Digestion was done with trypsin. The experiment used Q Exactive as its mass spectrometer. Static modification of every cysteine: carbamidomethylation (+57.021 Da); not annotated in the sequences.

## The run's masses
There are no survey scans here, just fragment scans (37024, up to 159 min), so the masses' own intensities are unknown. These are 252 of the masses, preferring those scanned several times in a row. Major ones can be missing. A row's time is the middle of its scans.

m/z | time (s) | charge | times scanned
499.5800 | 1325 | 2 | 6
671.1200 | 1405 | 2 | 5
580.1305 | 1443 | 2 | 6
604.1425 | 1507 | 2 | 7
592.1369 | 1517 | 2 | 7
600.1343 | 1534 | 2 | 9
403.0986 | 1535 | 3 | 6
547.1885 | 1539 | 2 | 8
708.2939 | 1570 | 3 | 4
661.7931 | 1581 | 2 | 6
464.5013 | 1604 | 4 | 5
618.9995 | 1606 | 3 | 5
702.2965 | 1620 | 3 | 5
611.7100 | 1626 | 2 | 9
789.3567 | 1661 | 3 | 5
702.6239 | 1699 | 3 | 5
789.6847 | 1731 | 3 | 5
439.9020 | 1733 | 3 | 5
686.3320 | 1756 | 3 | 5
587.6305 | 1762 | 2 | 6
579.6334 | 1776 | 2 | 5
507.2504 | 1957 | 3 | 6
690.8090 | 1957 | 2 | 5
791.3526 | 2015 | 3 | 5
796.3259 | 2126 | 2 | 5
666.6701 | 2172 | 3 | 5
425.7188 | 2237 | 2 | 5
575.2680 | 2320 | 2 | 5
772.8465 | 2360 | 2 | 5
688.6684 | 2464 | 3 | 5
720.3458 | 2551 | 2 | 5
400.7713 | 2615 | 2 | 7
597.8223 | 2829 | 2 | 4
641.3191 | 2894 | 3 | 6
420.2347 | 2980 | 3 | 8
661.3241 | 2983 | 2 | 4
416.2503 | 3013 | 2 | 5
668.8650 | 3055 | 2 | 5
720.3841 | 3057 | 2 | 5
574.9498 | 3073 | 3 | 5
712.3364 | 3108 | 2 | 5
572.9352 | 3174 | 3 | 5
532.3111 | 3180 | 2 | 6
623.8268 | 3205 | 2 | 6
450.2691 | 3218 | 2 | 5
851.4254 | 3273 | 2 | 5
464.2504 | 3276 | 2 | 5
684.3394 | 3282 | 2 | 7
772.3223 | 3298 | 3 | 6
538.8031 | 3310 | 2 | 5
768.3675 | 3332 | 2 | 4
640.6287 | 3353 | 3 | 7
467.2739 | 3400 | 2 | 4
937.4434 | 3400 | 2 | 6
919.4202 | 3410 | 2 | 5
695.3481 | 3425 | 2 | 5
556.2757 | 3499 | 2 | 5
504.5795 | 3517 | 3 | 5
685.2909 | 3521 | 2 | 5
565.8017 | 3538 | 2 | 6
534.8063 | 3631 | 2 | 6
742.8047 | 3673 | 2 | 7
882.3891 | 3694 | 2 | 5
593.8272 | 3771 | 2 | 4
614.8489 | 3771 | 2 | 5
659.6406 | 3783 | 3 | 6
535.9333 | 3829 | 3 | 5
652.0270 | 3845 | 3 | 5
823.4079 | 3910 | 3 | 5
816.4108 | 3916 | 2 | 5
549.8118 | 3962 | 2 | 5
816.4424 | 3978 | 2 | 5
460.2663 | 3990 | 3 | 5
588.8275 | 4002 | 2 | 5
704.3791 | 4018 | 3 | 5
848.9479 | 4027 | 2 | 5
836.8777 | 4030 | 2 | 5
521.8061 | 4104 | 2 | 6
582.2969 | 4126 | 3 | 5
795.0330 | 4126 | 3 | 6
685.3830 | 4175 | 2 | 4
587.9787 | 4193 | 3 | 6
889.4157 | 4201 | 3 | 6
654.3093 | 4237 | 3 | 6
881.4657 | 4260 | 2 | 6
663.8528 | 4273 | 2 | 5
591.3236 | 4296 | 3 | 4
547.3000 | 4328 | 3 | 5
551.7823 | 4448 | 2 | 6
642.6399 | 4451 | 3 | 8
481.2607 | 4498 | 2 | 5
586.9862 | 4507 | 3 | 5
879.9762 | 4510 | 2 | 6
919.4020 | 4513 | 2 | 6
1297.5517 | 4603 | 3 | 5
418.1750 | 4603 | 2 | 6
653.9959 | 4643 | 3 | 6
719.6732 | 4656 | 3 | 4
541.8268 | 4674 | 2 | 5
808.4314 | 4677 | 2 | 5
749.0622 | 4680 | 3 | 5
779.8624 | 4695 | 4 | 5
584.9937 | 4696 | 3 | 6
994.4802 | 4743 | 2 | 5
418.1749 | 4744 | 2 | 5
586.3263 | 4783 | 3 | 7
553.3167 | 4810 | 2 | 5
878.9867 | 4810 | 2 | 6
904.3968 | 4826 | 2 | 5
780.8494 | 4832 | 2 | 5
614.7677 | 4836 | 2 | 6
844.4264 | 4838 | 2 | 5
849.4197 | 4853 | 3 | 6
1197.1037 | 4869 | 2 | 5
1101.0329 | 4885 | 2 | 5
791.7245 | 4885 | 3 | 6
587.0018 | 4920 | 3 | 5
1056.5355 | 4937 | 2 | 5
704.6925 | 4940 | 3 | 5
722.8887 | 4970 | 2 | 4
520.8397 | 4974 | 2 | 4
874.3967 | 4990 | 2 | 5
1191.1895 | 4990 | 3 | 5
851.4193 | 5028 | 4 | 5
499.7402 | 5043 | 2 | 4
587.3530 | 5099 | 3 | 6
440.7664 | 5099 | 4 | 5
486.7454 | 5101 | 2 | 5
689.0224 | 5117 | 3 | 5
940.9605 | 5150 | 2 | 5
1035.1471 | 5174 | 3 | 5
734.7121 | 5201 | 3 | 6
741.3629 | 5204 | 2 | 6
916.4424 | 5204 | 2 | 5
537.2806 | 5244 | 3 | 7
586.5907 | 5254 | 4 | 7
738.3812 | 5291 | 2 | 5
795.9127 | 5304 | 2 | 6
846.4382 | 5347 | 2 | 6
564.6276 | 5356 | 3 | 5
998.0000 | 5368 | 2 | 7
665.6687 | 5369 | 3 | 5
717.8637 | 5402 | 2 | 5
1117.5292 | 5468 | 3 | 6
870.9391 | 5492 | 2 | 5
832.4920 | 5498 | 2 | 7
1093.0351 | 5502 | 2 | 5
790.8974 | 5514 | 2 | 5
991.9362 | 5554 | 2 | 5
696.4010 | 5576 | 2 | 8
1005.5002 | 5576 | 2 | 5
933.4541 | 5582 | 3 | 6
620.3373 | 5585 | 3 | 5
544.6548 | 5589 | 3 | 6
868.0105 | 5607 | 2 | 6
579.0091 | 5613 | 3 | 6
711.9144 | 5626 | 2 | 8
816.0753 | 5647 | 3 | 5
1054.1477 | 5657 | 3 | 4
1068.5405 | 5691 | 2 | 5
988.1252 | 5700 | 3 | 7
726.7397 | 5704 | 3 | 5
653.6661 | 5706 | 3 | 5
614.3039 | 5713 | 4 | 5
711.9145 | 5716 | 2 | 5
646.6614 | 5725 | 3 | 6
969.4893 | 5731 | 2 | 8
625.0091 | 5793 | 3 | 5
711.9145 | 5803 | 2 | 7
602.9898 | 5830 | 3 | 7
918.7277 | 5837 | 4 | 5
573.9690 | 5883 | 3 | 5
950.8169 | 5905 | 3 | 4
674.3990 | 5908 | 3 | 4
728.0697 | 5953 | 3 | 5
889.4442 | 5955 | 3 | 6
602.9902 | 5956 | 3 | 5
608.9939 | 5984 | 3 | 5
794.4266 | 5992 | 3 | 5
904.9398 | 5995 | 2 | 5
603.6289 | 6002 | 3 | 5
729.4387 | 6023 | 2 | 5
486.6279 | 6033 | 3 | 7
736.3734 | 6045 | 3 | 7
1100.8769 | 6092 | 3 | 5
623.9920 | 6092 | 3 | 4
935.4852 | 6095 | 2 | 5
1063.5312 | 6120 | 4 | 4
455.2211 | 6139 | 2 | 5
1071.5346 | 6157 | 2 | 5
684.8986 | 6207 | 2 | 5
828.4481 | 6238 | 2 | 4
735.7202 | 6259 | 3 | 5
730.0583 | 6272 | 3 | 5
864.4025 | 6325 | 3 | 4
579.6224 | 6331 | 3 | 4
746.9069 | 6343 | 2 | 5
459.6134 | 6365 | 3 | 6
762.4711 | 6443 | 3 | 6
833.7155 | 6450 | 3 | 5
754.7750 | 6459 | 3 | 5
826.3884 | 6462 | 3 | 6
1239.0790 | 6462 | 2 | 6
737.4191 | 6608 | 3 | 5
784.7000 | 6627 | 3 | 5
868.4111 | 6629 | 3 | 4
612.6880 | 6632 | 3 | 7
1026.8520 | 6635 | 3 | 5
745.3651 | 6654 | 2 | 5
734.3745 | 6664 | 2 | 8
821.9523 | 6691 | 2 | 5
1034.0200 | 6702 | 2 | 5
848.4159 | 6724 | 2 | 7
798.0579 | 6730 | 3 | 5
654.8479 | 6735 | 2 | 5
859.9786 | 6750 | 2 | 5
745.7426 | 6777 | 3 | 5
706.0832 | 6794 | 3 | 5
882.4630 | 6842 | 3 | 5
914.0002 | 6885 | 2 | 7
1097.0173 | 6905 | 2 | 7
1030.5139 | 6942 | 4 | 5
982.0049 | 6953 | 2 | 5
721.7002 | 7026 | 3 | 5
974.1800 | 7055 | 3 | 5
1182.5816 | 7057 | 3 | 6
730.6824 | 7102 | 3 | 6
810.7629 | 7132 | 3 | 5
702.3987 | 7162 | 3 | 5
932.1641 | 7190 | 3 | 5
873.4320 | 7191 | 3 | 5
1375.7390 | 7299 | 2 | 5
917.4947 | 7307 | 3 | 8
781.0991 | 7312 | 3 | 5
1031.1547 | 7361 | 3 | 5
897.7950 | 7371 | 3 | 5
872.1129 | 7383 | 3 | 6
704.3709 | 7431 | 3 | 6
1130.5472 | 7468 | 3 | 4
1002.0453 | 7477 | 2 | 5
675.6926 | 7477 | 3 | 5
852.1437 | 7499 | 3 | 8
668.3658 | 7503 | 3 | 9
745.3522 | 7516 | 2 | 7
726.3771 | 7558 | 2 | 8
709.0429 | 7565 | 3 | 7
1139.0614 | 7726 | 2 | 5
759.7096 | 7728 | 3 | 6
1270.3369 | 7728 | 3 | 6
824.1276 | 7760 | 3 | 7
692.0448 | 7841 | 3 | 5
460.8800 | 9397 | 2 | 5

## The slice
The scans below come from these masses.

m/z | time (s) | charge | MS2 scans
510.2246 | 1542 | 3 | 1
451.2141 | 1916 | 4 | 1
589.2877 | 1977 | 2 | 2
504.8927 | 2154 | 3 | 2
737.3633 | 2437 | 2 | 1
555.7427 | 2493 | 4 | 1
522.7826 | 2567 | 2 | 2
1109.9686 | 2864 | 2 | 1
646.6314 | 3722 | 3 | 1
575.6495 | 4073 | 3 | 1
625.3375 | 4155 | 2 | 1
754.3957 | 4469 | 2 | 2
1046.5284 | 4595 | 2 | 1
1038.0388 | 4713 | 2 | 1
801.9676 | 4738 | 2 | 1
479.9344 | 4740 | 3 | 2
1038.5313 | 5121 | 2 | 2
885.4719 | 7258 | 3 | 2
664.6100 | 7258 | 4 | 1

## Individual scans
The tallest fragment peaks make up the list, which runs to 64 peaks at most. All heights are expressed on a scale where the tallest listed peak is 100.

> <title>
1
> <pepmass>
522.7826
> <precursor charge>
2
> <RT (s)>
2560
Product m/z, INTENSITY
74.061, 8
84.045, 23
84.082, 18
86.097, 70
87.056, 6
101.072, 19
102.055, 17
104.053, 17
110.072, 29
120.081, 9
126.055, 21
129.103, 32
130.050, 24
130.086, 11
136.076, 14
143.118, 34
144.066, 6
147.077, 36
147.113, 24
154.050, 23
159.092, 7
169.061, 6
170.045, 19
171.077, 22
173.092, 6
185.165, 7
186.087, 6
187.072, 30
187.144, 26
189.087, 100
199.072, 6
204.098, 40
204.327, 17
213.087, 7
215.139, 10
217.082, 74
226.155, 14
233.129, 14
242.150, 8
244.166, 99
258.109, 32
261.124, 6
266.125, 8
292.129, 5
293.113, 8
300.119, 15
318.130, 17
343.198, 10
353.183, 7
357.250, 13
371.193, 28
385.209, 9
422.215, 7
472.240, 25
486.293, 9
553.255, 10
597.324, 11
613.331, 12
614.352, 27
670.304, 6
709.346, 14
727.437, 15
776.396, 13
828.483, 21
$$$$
Identified fragments: 147.113 y1 | 244.166 y2 | 357.250 y3 | 486.293 y4 | 614.352 y5 | 727.437 y6 | 828.483 y7 | 217.082 b2 | 318.130 b3 | 129.103 y1-H2O | 130.086 y1-NH3 | 226.155 y2-H2O | 597.324 y5-NH3 | 199.072 b2-H2O | 300.119 b3-H2O | 670.304 b6-H2O | 189.087 a2 | 187.144 int(TI-CO) | 215.139 int(TI) | 242.150 int(IQ) | 258.109 int(QE) | 343.198 int(TIQ) | 353.183 int(IQE-H2O) | 371.193 int(IQE) | 472.240 int(ETIQ) | 74.061 Imm-T | 84.045 Imm-E-H2O | 84.082 Imm-K-NH3 | 86.097 Imm-L/I | 101.072 Imm-Q | 102.055 Imm-E
Possible identities:
#1 SETIQEIPK, high

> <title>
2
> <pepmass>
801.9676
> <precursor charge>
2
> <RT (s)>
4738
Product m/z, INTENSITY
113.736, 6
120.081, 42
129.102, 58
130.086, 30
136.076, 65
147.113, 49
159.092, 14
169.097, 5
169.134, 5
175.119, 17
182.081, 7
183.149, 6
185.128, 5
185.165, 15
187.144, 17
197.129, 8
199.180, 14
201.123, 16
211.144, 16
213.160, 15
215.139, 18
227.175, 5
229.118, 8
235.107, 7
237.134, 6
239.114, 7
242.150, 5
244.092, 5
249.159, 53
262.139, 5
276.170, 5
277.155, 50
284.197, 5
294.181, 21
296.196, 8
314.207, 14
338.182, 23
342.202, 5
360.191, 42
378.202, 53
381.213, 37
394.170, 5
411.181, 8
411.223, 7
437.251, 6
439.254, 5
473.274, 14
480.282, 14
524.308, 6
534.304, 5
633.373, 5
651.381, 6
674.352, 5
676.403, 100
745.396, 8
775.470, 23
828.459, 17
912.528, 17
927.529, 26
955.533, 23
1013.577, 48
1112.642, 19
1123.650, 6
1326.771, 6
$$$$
Identified fragments: 147.113 y1 | 294.181 y2 | 381.213 y3 | 480.282 y4 | 676.403 y6 | 775.470 y7 | 912.528 y8 | 1013.577 y9 | 1112.642 y10 | 1326.771 y12 | 277.155 b2 | 378.202 b3 | 828.459 b7 | 927.529 b8 | 1123.650 b10 | 129.102 y1-H2O | 130.086 y1-NH3 | 276.170 y2-H2O | 360.191 b3-H2O | 473.274 b4-H2O | 249.159 a2 | 169.134 int(VP-CO) | 185.165 int(LV-CO) | 187.144 int(TL-CO) | 197.129 int(VP) | 201.123 int(VT) | 213.160 int(LV) | 215.139 int(TL) | 235.107 int(SF) | 237.134 int(HV) | 239.114 int(TH) | 296.196 int(VPV) | 314.207 int(TLV) | 338.182 int(VTH) | 437.251 int(VTHV) | 120.081 Imm-F | 136.076 Imm-Y
Possible identities:
#1 LYTLVTHVPVVSFK, high

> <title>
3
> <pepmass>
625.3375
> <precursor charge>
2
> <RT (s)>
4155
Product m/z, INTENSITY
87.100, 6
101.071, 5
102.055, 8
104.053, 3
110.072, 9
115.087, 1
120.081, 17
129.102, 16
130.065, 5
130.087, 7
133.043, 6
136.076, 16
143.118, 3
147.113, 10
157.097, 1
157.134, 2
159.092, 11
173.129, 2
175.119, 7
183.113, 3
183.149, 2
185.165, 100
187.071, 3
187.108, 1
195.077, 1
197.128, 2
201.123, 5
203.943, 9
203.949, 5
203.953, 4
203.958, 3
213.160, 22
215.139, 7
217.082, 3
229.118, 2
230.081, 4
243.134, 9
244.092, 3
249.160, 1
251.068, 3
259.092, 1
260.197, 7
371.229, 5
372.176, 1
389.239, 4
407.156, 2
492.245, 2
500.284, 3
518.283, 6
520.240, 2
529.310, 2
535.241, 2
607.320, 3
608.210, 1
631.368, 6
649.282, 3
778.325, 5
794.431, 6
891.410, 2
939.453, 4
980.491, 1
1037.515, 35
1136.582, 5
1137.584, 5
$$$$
Identified fragments: 147.113 y1 | 260.197 y2 | 389.239 y3 | 518.283 y4 | 631.368 y5 | 794.431 y6 | 980.491 y8 | 1037.515 y9 | 1136.582 y10 | 213.160 b2 | 129.102 y1-H2O | 130.087 y1-NH3 | 371.229 y3-H2O | 185.165 a2 | 157.097 int(VG) | 187.071 int(GE) | 215.139 int(LE-CO) | 243.134 int(LE) | 244.092 int(GGE) | 259.092 int(EE) | 372.176 int(LEE) | 407.156 int(GGEY) | 535.241 int(EYLE) | 102.055 Imm-E | 136.076 Imm-Y | 1137.584 y10 iso1
Possible identities:
#1 IVGGEYLEEIK, high

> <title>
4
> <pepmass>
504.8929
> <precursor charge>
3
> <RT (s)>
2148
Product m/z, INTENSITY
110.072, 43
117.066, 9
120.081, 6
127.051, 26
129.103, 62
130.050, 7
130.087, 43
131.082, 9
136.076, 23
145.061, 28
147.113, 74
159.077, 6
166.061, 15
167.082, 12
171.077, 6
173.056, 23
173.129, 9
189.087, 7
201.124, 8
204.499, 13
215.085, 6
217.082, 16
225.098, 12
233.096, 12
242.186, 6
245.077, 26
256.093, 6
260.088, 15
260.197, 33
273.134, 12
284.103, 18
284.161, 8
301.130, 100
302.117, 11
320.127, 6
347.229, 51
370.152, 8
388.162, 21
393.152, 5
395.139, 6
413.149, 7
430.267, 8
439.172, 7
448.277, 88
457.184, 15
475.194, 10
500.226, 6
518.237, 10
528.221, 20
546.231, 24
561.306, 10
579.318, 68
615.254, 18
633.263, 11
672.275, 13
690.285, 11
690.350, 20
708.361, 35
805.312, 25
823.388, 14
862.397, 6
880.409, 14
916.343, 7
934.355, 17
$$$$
Identified fragments: 147.113 y1 | 260.197 y2 | 347.229 y3 | 448.277 y4 | 579.318 y5 | 708.361 y6 | 823.388 y7 | 880.409 y8 | 301.130 b2 | 388.162 b3 | 475.194 b4 | 546.231 b5 | 633.263 b6 | 690.285 b7 | 805.312 b8 | 934.355 b9 | 129.103 y1-H2O | 130.087 y1-NH3 | 242.186 y2-H2O | 430.267 y4-H2O | 561.306 y5-H2O | 690.350 y6-H2O | 862.397 y8-H2O | 370.152 b3-H2O | 457.184 b4-H2O | 528.221 b5-H2O | 615.254 b6-H2O | 672.275 b7-H2O | 916.343 b9-H2O | 273.134 a2 | 518.237 a5 | 117.066 int(SG-CO) | 127.051 int(SG-H2O) | 131.082 int(SA-CO) | 145.061 int(SG) | 159.077 int(SA) | 171.077 int(TS-H2O) | 173.056 int(GD) | 173.129 int(SL-CO) | 189.087 int(TS) | 201.124 int(SL) | 215.085 int(MT-H2O) | 217.082 int(DE-CO) | 225.098 int(HS) | 233.096 int(MT) | 245.077 int(DE) | 260.088 int(SGD) | 302.117 int(MTS-H2O) | 320.127 int(MTS) | 110.072 Imm-H | 136.076 Imm-Y
Possible identities:
#1 YHSSASGDEMTSLK, high

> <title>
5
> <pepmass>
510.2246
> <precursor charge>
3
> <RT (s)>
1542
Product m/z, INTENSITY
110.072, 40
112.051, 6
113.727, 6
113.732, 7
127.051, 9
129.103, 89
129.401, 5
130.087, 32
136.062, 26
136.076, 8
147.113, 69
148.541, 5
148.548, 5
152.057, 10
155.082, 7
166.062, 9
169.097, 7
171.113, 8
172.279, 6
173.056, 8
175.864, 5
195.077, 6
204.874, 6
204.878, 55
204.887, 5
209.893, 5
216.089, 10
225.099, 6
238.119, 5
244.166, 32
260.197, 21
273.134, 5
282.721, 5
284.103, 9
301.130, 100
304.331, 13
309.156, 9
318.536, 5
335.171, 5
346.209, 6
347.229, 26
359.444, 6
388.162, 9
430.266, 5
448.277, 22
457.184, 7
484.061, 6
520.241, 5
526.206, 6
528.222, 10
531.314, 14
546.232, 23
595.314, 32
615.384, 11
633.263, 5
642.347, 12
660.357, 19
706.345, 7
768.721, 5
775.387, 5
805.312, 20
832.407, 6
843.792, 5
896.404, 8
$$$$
Against scan 4, this peptide measures about 16.00 Da heavier. The peaks in common include scan 4's b3, b5, b6, b8, y1, y2, y3 and y4. Shifted by that mass: scan 4's y5 to 595.314, y8 to 896.404.
Identified fragments: 147.113 y1 | 260.197 y2 | 347.229 y3 | 448.277 y4 | 595.314 y5 | 896.404 y8 | 301.130 b2 | 388.162 b3 | 546.232 b5 | 633.263 b6 | 805.312 b8 | 129.103 y1-H2O | 130.087 y1-NH3 | 430.266 y4-H2O | 531.314 y5-CH4SO | 660.357 y6-CH4SO | 706.345 y6-H2O | 775.387 y7-CH4SO | 832.407 y8-CH4SO | 457.184 b4-H2O | 528.222 b5-H2O | 273.134 a2 | 173.056 int(GD) | 225.099 int(HS) | 110.072 Imm-H | 136.076 Imm-Y
Possible identities:
#1 YHSSASGDEM[+15.9949]TSLK, high

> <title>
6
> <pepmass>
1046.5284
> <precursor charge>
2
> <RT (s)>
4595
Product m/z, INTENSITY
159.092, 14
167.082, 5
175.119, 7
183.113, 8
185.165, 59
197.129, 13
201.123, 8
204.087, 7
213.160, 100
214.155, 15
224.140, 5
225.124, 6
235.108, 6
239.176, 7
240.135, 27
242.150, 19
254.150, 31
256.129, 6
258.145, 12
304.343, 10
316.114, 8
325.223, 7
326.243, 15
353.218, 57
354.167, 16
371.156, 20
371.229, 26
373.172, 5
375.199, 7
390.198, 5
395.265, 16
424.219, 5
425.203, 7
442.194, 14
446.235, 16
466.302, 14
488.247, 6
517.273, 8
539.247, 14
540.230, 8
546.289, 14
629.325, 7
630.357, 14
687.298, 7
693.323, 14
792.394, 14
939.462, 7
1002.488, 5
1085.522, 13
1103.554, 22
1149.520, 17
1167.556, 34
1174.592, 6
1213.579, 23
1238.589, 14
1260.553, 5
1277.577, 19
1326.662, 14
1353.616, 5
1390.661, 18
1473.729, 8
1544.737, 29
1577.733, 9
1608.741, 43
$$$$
Identified fragments: 390.198 y3 | 546.289 y5 | 693.323 y6 | 792.394 y7 | 939.462 y8 | 1167.556 y10 | 1238.589 y11 | 1353.616 y12 | 1608.741 y15 | 213.160 b2 | 326.243 b3 | 258.145 y2-H2O | 373.172 y3-NH3 | 629.325 y6-CH4SO | 1103.554 y10-CH4SO | 1174.592 y11-CH4SO | 1544.737 y15-CH4SO | 395.265 b4-H2O | 466.302 b5-H2O | 185.165 a2 | 256.129 int(SAP) | 371.156 int(PSAD) | 442.194 int(PSADA) | 539.247 int(PSADAP)
Possible identities:
#1 VIISAPSADAPMFVM[+15.9949]GVNEK, high

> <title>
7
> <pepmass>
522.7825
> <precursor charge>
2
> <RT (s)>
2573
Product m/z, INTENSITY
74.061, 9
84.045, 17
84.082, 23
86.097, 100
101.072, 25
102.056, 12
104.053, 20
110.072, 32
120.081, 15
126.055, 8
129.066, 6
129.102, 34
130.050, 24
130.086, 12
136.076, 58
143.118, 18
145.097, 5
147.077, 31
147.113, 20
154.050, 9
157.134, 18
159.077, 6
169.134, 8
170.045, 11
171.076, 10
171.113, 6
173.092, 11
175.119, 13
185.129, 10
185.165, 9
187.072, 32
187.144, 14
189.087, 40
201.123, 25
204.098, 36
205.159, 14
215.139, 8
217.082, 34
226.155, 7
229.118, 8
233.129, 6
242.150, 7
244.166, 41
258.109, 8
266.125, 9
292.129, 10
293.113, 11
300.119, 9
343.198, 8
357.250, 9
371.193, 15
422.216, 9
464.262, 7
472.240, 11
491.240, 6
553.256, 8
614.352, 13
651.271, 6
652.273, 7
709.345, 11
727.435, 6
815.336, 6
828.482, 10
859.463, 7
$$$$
The same precursor as scan 1 and at about the same time. The peaks in common include scan 1's b2, y1, y2, y3, y5, y6 and y7.
Identified fragments: 147.113 y1 | 244.166 y2 | 357.250 y3 | 614.352 y5 | 727.435 y6 | 828.482 y7 | 217.082 b2 | 129.102 y1-H2O | 130.086 y1-NH3 | 226.155 y2-H2O | 300.119 b3-H2O | 189.087 a2 | 343.198 int(TIQ) | 371.193 int(IQE) | 472.240 int(ETIQ) | 74.061 Imm-T | 84.045 Imm-E-H2O | 84.082 Imm-K-NH3 | 86.097 Imm-L/I | 101.072 Imm-Q | 102.056 Imm-E
Possible identities:
#1 SETIQEIPK, high

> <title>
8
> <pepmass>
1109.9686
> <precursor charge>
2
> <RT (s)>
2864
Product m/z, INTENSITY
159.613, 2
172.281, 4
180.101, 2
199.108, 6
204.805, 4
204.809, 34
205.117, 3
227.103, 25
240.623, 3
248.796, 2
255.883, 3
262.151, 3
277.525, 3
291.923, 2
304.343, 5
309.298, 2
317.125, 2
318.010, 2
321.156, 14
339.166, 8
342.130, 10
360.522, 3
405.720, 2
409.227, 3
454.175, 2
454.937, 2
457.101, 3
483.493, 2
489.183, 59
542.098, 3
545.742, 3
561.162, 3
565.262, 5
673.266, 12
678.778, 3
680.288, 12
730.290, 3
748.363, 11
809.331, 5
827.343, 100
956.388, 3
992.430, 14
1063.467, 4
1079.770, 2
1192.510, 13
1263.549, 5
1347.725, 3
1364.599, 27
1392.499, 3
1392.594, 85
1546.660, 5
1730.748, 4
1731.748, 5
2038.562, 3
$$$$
Identified fragments: 489.183 y4 | 673.266 y6 | 730.290 y7 | 827.343 y8 | 956.388 y9 | 748.363 b6 | 992.430 b8 | 1063.467 b9 | 1192.510 b10 | 1263.549 b11 | 1392.594 b12 | 1546.660 b14 | 1730.748 b16 | 809.331 y8-H2O | 1364.599 a12 | 199.108 int(EP-CO) | 227.103 int(EP) | 339.166 int(PGPS) | 342.130 int(PED) | 565.262 int(PGPSPE) | 1731.748 b16 iso1
Possible identities:
#1 YREIADEDAEAEPGPSPEDE, fairly high

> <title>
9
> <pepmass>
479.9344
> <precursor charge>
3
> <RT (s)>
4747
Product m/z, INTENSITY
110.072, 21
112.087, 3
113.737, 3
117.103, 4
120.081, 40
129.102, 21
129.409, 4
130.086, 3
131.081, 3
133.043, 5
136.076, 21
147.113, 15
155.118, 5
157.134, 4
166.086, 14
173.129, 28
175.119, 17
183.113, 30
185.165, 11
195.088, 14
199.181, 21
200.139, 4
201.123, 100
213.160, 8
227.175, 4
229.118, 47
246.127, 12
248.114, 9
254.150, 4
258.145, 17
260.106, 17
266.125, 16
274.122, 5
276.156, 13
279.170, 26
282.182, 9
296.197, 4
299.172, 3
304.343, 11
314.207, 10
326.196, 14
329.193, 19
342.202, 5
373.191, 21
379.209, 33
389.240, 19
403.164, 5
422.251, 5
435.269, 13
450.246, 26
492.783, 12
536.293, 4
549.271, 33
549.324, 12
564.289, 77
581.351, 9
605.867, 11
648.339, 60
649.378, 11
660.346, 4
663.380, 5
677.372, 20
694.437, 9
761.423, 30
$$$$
Identified fragments: 147.113 y1 | 276.156 y2 | 389.240 y3 | 549.271 y4 | 648.339 y5 | 761.423 y6 | 195.088 b2 | 266.125 b3 | 379.209 b4 | 450.246 b5 | 564.289 b6 | 677.372 b7 | 129.102 y1-H2O | 130.086 y1-NH3 | 258.145 y2-H2O | 248.114 b3-H2O | 660.346 b7-NH3 | 422.251 a5 | 536.293 a6 | 649.378 a7 | 299.172 int(LAN) | 373.191 int(LVC) | 403.164 int(CLE) | 110.072 Imm-H | 133.043 Imm-C(cam)
Possible identities:
#1 HGALANILVCLEK, high

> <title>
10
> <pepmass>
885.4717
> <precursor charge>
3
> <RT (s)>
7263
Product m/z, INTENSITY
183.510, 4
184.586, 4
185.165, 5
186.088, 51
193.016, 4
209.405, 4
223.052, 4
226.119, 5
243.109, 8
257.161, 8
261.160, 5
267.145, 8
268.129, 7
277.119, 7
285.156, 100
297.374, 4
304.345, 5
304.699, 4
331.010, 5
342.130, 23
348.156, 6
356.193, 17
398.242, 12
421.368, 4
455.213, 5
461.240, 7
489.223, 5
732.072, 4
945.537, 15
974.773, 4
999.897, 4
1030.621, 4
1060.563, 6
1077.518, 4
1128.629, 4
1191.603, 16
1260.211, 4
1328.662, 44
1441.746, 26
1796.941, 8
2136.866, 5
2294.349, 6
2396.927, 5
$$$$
Identified fragments: 945.537 y8 | 1060.563 y9 | 1191.603 y10 | 1328.662 y11 | 1441.746 y12 | 1796.941 y15 | 186.088 b2 | 285.156 b3 | 398.242 b4 | 267.145 b3-H2O | 268.129 b3-NH3 | 257.161 a3 | 243.109 int(NQ) | 261.160 int(LF) | 277.119 int(FE) | 348.156 int(FEA) | 356.193 int(INQ) | 461.240 int(LFEA)
Possible identities:
#1 NAVLFEAINQIIHMDSEQSLLIR, fairly high

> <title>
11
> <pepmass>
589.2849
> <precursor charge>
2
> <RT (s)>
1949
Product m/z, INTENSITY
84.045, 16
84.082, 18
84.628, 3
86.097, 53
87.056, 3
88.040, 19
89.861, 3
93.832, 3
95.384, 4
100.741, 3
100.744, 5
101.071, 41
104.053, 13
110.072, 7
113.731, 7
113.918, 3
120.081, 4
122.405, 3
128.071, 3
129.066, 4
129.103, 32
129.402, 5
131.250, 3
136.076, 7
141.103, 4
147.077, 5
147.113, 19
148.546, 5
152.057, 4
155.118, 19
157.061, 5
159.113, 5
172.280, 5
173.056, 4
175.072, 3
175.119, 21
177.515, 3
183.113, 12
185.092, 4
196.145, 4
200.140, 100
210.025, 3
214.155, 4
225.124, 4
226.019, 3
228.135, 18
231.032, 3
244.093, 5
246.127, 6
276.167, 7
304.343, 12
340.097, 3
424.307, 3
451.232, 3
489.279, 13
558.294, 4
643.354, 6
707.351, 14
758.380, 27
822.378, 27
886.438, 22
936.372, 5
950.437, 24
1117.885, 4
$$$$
Identified fragments: 175.119 y1 | 276.167 y2 | 489.279 y4 | 707.351 y6 | 822.378 y7 | 950.437 y8 | 228.135 b2 | 643.354 y6-CH4SO | 758.380 y7-CH4SO | 886.438 y8-CH4SO | 87.056 a1 | 200.140 a2 | 244.093 int(QD) | 84.045 Imm-Q-NH3 | 86.097 Imm-L/I | 88.040 Imm-D | 101.071 Imm-Q | 104.053 Imm-M
Possible identities:
#1 NLQDAM[+15.9949]NVTR, high

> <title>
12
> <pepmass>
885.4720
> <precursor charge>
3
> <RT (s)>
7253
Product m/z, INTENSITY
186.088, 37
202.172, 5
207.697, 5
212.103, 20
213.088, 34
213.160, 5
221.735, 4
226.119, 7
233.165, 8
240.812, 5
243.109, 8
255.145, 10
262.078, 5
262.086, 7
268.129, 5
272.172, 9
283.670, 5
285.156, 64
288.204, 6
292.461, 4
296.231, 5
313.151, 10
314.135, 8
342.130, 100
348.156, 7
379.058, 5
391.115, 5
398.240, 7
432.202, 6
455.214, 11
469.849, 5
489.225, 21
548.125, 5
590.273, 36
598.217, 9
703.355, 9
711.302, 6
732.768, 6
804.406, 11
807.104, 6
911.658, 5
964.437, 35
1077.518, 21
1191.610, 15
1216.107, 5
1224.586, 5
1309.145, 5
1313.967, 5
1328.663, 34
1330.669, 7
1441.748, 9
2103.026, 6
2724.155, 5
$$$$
Same precursor as scan 10 and at about the same time. The peaks in common include scan 10's b2, b3, b4, y10, y11 and y12.
Identified fragments: 288.204 y2 | 1191.610 y10 | 1328.663 y11 | 1441.748 y12 | 186.088 b2 | 285.156 b3 | 398.240 b4 | 268.129 b3-NH3 | 348.156 int(FEA)
Possible identities:
#1 NAVLFEAINQIIHMDSEQSLLIR, fairly high

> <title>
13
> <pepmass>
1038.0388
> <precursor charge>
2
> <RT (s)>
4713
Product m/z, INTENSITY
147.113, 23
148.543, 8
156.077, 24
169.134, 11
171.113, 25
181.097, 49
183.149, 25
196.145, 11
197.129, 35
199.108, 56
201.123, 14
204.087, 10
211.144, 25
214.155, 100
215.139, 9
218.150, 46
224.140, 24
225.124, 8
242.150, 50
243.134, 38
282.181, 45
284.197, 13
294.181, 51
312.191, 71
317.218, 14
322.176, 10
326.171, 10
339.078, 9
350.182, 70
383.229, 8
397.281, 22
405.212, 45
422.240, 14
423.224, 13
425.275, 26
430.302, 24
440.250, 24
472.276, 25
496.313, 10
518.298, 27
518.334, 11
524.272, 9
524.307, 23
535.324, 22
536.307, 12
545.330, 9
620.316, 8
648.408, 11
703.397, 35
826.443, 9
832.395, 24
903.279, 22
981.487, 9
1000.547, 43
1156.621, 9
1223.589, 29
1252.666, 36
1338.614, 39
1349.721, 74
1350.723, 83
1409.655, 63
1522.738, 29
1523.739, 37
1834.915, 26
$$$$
Identified fragments: 147.113 y1 | 218.150 y2 | 317.218 y3 | 430.302 y4 | 545.330 y5 | 703.397 y7 | 981.487 y9 | 1223.589 y12 | 1338.614 y13 | 1409.655 y14 | 1522.738 y15 | 242.150 b2 | 440.250 b4 | 201.123 y2-NH3 | 224.140 b2-H2O | 225.124 b2-NH3 | 322.176 b3-NH3 | 422.240 b4-H2O | 423.224 b4-NH3 | 535.324 b5-H2O | 536.307 b5-NH3 | 648.408 b6-H2O | 214.155 a2 | 284.197 int(LVA) | 294.181 int(LPT-H2O) | 312.191 int(LPT) | 425.275 int(LPTI) | 496.313 int(PTIIA) | 1523.739 y15 iso1
Possible identities:
#1 QLPTIIADNAGYDSADLVAK, high

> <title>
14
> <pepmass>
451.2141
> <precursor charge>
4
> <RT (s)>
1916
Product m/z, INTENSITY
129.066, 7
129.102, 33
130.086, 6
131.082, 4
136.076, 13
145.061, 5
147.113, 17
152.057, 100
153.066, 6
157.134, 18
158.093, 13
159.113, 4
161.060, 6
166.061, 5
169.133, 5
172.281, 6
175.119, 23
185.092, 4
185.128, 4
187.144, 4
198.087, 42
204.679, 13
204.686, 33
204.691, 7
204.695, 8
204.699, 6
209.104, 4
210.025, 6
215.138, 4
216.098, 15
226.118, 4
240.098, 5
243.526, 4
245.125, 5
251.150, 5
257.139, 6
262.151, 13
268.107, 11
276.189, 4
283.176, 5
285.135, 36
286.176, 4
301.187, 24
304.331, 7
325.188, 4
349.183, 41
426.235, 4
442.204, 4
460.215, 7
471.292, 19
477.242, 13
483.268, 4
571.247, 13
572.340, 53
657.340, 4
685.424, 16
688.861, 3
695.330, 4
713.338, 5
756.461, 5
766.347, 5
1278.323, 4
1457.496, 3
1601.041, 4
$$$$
Identified fragments: no ion series assigned
Possible identities: unidentified

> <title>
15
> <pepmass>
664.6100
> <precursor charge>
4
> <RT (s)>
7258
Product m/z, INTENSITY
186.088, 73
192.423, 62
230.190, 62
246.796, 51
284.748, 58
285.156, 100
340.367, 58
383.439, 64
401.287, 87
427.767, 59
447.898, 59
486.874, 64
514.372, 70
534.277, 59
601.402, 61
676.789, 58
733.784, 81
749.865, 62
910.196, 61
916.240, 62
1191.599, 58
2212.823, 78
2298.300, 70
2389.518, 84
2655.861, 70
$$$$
Identified fragments: 401.287 y3 | 514.372 y4 | 601.402 y5 | 1191.599 y10 | 186.088 b2 | 285.156 b3
Possible identities:
#1 NAVLFEAINQIIHMDSEQSLLIR with an M+1 precursor, fairly high

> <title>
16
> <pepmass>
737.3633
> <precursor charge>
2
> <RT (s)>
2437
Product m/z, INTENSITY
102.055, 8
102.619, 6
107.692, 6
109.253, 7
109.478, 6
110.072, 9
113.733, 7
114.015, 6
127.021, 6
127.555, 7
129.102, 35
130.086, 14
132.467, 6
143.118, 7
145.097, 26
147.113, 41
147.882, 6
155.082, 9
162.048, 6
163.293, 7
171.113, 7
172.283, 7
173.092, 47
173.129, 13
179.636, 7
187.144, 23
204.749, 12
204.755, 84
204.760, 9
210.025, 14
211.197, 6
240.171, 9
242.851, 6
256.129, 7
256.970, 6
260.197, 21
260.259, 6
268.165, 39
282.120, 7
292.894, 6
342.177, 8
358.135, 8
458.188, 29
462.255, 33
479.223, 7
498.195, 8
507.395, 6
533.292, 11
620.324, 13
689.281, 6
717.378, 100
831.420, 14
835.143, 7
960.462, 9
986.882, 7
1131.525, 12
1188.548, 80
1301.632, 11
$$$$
Identified fragments: 147.113 y1 | 260.197 y2 | 462.255 y4 | 533.292 y5 | 620.324 y6 | 717.378 y7 | 831.420 y8 | 960.462 y9 | 1131.525 y11 | 1188.548 y12 | 1301.632 y13 | 173.092 b2 | 129.102 y1-H2O | 130.086 y1-NH3 | 155.082 b2-H2O | 268.165 b3-H2O | 145.097 a2 | 143.118 int(LG-CO) | 171.113 int(LG) | 256.129 int(PSA) | 342.177 int(LGGN) | 358.135 int(NEN) | 458.188 int(PSASD) | 102.055 Imm-E
Possible identities:
#1 ATLGGNENPSASDIK, high

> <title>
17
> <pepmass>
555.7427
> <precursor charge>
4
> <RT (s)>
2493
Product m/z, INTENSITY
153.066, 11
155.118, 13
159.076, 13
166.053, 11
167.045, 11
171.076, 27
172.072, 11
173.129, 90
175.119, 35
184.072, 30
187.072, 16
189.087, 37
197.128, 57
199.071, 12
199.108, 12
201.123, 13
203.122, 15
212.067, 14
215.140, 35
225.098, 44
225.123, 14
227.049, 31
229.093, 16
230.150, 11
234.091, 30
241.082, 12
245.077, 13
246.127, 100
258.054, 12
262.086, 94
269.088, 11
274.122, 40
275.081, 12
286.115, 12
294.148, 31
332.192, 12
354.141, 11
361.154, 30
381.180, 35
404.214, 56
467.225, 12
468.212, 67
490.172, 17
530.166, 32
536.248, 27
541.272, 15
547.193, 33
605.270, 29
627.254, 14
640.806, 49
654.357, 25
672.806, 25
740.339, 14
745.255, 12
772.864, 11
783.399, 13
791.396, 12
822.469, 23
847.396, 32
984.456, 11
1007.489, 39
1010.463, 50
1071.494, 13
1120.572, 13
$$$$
Identified fragments: 294.148 y2 | 381.180 y3 | 468.212 y4 | 605.270 y5 | 847.396 y7 | 984.456 y8 | 1071.494 y9 | 536.248 y9²⁺ | 672.806 y11²⁺ | 772.864 y13²⁺ | 262.086 b2 | 490.172 b4 | 547.193 b5 | 230.150 y2-CH4SO | 404.214 y4-CH4SO | 541.272 y5-CH4SO | 654.357 y6-CH4SO | 783.399 y7-CH4SO | 1007.489 y9-CH4SO | 1120.572 y10-CH4SO | 640.806 y11-CH4SO²⁺ | 530.166 b5-NH3 | 745.255 b7-H2O | 234.091 a2 | 286.115 int(NNG) | 354.141 int(SHE) | 361.154 int(SIC) | 467.225 int(LSHE)
Possible identities:
#1 TCNNGESICLSHEIHSSM[+15.9949]K, high

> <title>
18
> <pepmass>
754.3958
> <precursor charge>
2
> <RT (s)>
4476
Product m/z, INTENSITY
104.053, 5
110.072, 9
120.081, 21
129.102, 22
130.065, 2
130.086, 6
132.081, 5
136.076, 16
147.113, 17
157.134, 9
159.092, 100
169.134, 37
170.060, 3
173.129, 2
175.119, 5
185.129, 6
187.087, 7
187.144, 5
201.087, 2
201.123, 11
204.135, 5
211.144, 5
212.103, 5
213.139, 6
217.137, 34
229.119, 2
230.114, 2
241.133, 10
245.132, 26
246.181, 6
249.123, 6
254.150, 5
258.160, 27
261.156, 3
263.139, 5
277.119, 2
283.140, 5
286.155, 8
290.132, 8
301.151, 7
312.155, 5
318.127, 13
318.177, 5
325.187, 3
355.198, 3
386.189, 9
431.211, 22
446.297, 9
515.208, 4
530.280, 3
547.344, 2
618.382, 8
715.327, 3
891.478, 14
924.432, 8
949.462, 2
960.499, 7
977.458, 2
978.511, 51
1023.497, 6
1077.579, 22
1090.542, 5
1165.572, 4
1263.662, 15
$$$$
Identified fragments: 147.113 y1 | 246.181 y2 | 446.297 y4 | 547.344 y5 | 618.382 y6 | 891.478 y9 | 978.511 y10 | 1077.579 y11 | 1263.662 y12 | 245.132 b2 | 431.211 b3 | 530.280 b4 | 129.102 y1-H2O | 130.086 y1-NH3 | 960.499 y10-H2O | 217.137 a2 | 173.129 int(SI-CO) | 201.123 int(SI) | 258.160 int(WV-CO) | 286.155 int(WV) | 290.132 int(MW-CO) | 318.127 int(MW) | 104.053 Imm-M | 159.092 Imm-W
Possible identities:
#1 IMWVSGTDATSIVK, high

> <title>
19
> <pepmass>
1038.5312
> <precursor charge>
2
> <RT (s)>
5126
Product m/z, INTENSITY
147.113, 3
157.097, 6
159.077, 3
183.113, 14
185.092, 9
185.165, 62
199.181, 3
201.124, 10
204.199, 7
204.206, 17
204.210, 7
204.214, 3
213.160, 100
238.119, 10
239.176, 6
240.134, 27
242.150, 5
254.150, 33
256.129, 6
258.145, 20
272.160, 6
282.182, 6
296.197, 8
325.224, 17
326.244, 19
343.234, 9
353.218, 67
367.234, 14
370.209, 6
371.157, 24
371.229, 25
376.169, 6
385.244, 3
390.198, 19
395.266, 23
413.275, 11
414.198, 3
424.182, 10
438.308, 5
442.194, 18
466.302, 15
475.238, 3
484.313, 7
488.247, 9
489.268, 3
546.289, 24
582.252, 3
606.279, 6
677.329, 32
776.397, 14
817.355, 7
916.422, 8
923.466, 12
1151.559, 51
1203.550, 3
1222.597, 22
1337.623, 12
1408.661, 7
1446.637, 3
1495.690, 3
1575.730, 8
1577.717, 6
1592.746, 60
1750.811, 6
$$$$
Relative to scan 6, the neutral mass is about 15.99 Da lighter. The peaks in common include that scan's b2, b3, y3 and y5. Moved by the same mass: that scan's y6 to 677.329, y7 to 776.397, y8 to 923.466, y10 to 1151.559, y11 to 1222.597.
Identified fragments: 147.113 y1 | 390.198 y3 | 489.268 y4 | 546.289 y5 | 677.329 y6 | 776.397 y7 | 923.466 y8 | 1151.559 y10 | 1222.597 y11 | 1337.623 y12 | 1408.661 y13 | 1495.690 y14 | 1592.746 y15 | 1750.811 y17 | 213.160 b2 | 326.244 b3 | 413.275 b4 | 484.313 b5 | 258.145 y2-H2O | 1575.730 y15-NH3 | 395.266 b4-H2O | 466.302 b5-H2O | 185.165 a2 | 157.097 int(GV) | 159.077 int(SA) | 183.113 int(IS-H2O) | 185.092 int(PS) | 201.124 int(IS) | 238.119 int(SAP-H2O) | 254.150 int(ISA-H2O) | 256.129 int(SAP) | 272.160 int(ISA) | 371.157 int(PSAD) | 376.169 int(PMF) | 385.244 int(IISA) | 442.194 int(PSADA) | 475.238 int(PMFV) | 606.279 int(PMFVM)
Possible identities:
#1 VIISAPSADAPMFVMGVNEK, high

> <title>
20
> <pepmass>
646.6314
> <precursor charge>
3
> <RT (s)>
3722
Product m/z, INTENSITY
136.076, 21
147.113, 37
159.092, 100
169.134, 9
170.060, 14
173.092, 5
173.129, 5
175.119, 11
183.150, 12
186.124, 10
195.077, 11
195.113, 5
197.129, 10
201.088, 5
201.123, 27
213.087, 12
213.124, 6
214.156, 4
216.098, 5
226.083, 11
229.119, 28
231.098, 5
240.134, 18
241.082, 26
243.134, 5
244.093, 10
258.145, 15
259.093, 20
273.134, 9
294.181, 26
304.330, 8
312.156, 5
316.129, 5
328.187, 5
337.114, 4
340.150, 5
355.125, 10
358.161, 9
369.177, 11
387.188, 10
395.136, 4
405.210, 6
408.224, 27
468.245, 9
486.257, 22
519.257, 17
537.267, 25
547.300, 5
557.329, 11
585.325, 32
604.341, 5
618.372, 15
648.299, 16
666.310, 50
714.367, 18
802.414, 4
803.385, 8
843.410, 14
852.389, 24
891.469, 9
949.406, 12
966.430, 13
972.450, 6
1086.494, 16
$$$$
Identified fragments: 147.113 y1 | 294.181 y2 | 408.224 y3 | 537.267 y4 | 666.310 y5 | 852.389 y6 | 966.430 y7 | 258.145 b2 | 387.188 b3 | 486.257 b4 | 585.325 b5 | 714.367 b6 | 843.410 b7 | 972.450 b8 | 1086.494 b9 | 519.257 y4-H2O | 648.299 y5-H2O | 949.406 y7-NH3 | 240.134 b2-H2O | 369.177 b3-H2O | 468.245 b4-H2O | 557.329 a5 | 201.123 int(EV-CO) | 216.098 int(EN-CO) | 226.083 int(EN-H2O) | 229.119 int(EV) | 231.098 int(EE-CO) | 241.082 int(EE-H2O) | 244.093 int(EN) | 259.093 int(EE) | 316.129 int(WE) | 328.187 int(EVV) | 340.150 int(EEV-H2O) | 358.161 int(EEV) | 159.092 Imm-W
Possible identities:
#1 KEEVVEEENWEENFK, high

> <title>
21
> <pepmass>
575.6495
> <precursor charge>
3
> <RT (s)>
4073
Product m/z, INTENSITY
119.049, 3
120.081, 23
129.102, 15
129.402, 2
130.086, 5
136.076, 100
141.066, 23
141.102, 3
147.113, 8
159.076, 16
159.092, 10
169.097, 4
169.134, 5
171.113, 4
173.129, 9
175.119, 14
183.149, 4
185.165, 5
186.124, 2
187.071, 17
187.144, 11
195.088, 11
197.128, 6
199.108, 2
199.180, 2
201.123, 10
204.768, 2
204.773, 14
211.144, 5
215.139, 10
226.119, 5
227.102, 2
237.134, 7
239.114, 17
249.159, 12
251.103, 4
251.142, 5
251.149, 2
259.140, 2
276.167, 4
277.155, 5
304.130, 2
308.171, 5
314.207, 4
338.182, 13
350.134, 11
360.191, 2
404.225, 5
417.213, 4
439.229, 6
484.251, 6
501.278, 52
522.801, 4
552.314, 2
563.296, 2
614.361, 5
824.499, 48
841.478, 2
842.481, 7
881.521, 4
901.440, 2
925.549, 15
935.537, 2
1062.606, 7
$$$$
Identified fragments: 175.119 y1 | 276.167 y2 | 404.225 y3 | 501.278 y4 | 251.142 y4²⁺ | 614.361 y5 | 824.499 y7 | 925.549 y8 | 1062.606 y9 | 187.071 b2 | 350.134 b3 | 901.440 b8 | 259.140 y2-NH3 | 484.251 y4-NH3 | 522.801 y9-H2O²⁺ | 159.076 a2 | 171.113 int(TP-CO) | 173.129 int(TV-CO) | 183.149 int(PL-CO) | 187.144 int(IT-CO) | 197.128 int(IT-H2O) | 199.108 int(TP) | 201.123 int(TV) | 211.144 int(PL) | 215.139 int(IT) | 226.119 int(PQ) | 237.134 int(VH) | 239.114 int(HT) | 249.159 int(YI-CO) | 277.155 int(YI) | 314.207 int(ITV) | 338.182 int(TVH) | 439.229 int(TVHT) | 136.076 Imm-Y
Possible identities:
#1 ADYITVHTPLIPQTR, high

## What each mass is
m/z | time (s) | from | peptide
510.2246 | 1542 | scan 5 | YHSSASGDEM[+15.9949]TSLK
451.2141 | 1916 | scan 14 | unknown
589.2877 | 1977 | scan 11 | NLQDAM[+15.9949]NVTR
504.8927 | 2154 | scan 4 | YHSSASGDEMTSLK
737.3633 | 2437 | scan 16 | ATLGGNENPSASDIK
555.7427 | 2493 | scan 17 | TCNNGESICLSHEIHSSM[+15.9949]K
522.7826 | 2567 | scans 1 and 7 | SETIQEIPK
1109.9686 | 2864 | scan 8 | YREIADEDAEAEPGPSPEDE
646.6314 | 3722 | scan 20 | KEEVVEEENWEENFK
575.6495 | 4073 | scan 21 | ADYITVHTPLIPQTR
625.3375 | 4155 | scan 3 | IVGGEYLEEIK
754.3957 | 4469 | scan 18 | IMWVSGTDATSIVK
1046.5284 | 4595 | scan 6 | VIISAPSADAPMFVM[+15.9949]GVNEK
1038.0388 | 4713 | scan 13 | QLPTIIADNAGYDSADLVAK
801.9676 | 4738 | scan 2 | LYTLVTHVPVVSFK
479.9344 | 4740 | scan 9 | HGALANILVCLEK
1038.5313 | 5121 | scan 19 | VIISAPSADAPMFVMGVNEK
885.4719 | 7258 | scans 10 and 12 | NAVLFEAINQIIHMDSEQSLLIR
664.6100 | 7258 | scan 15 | NAVLFEAINQIIHMDSEQSLLIR with an M+1 precursor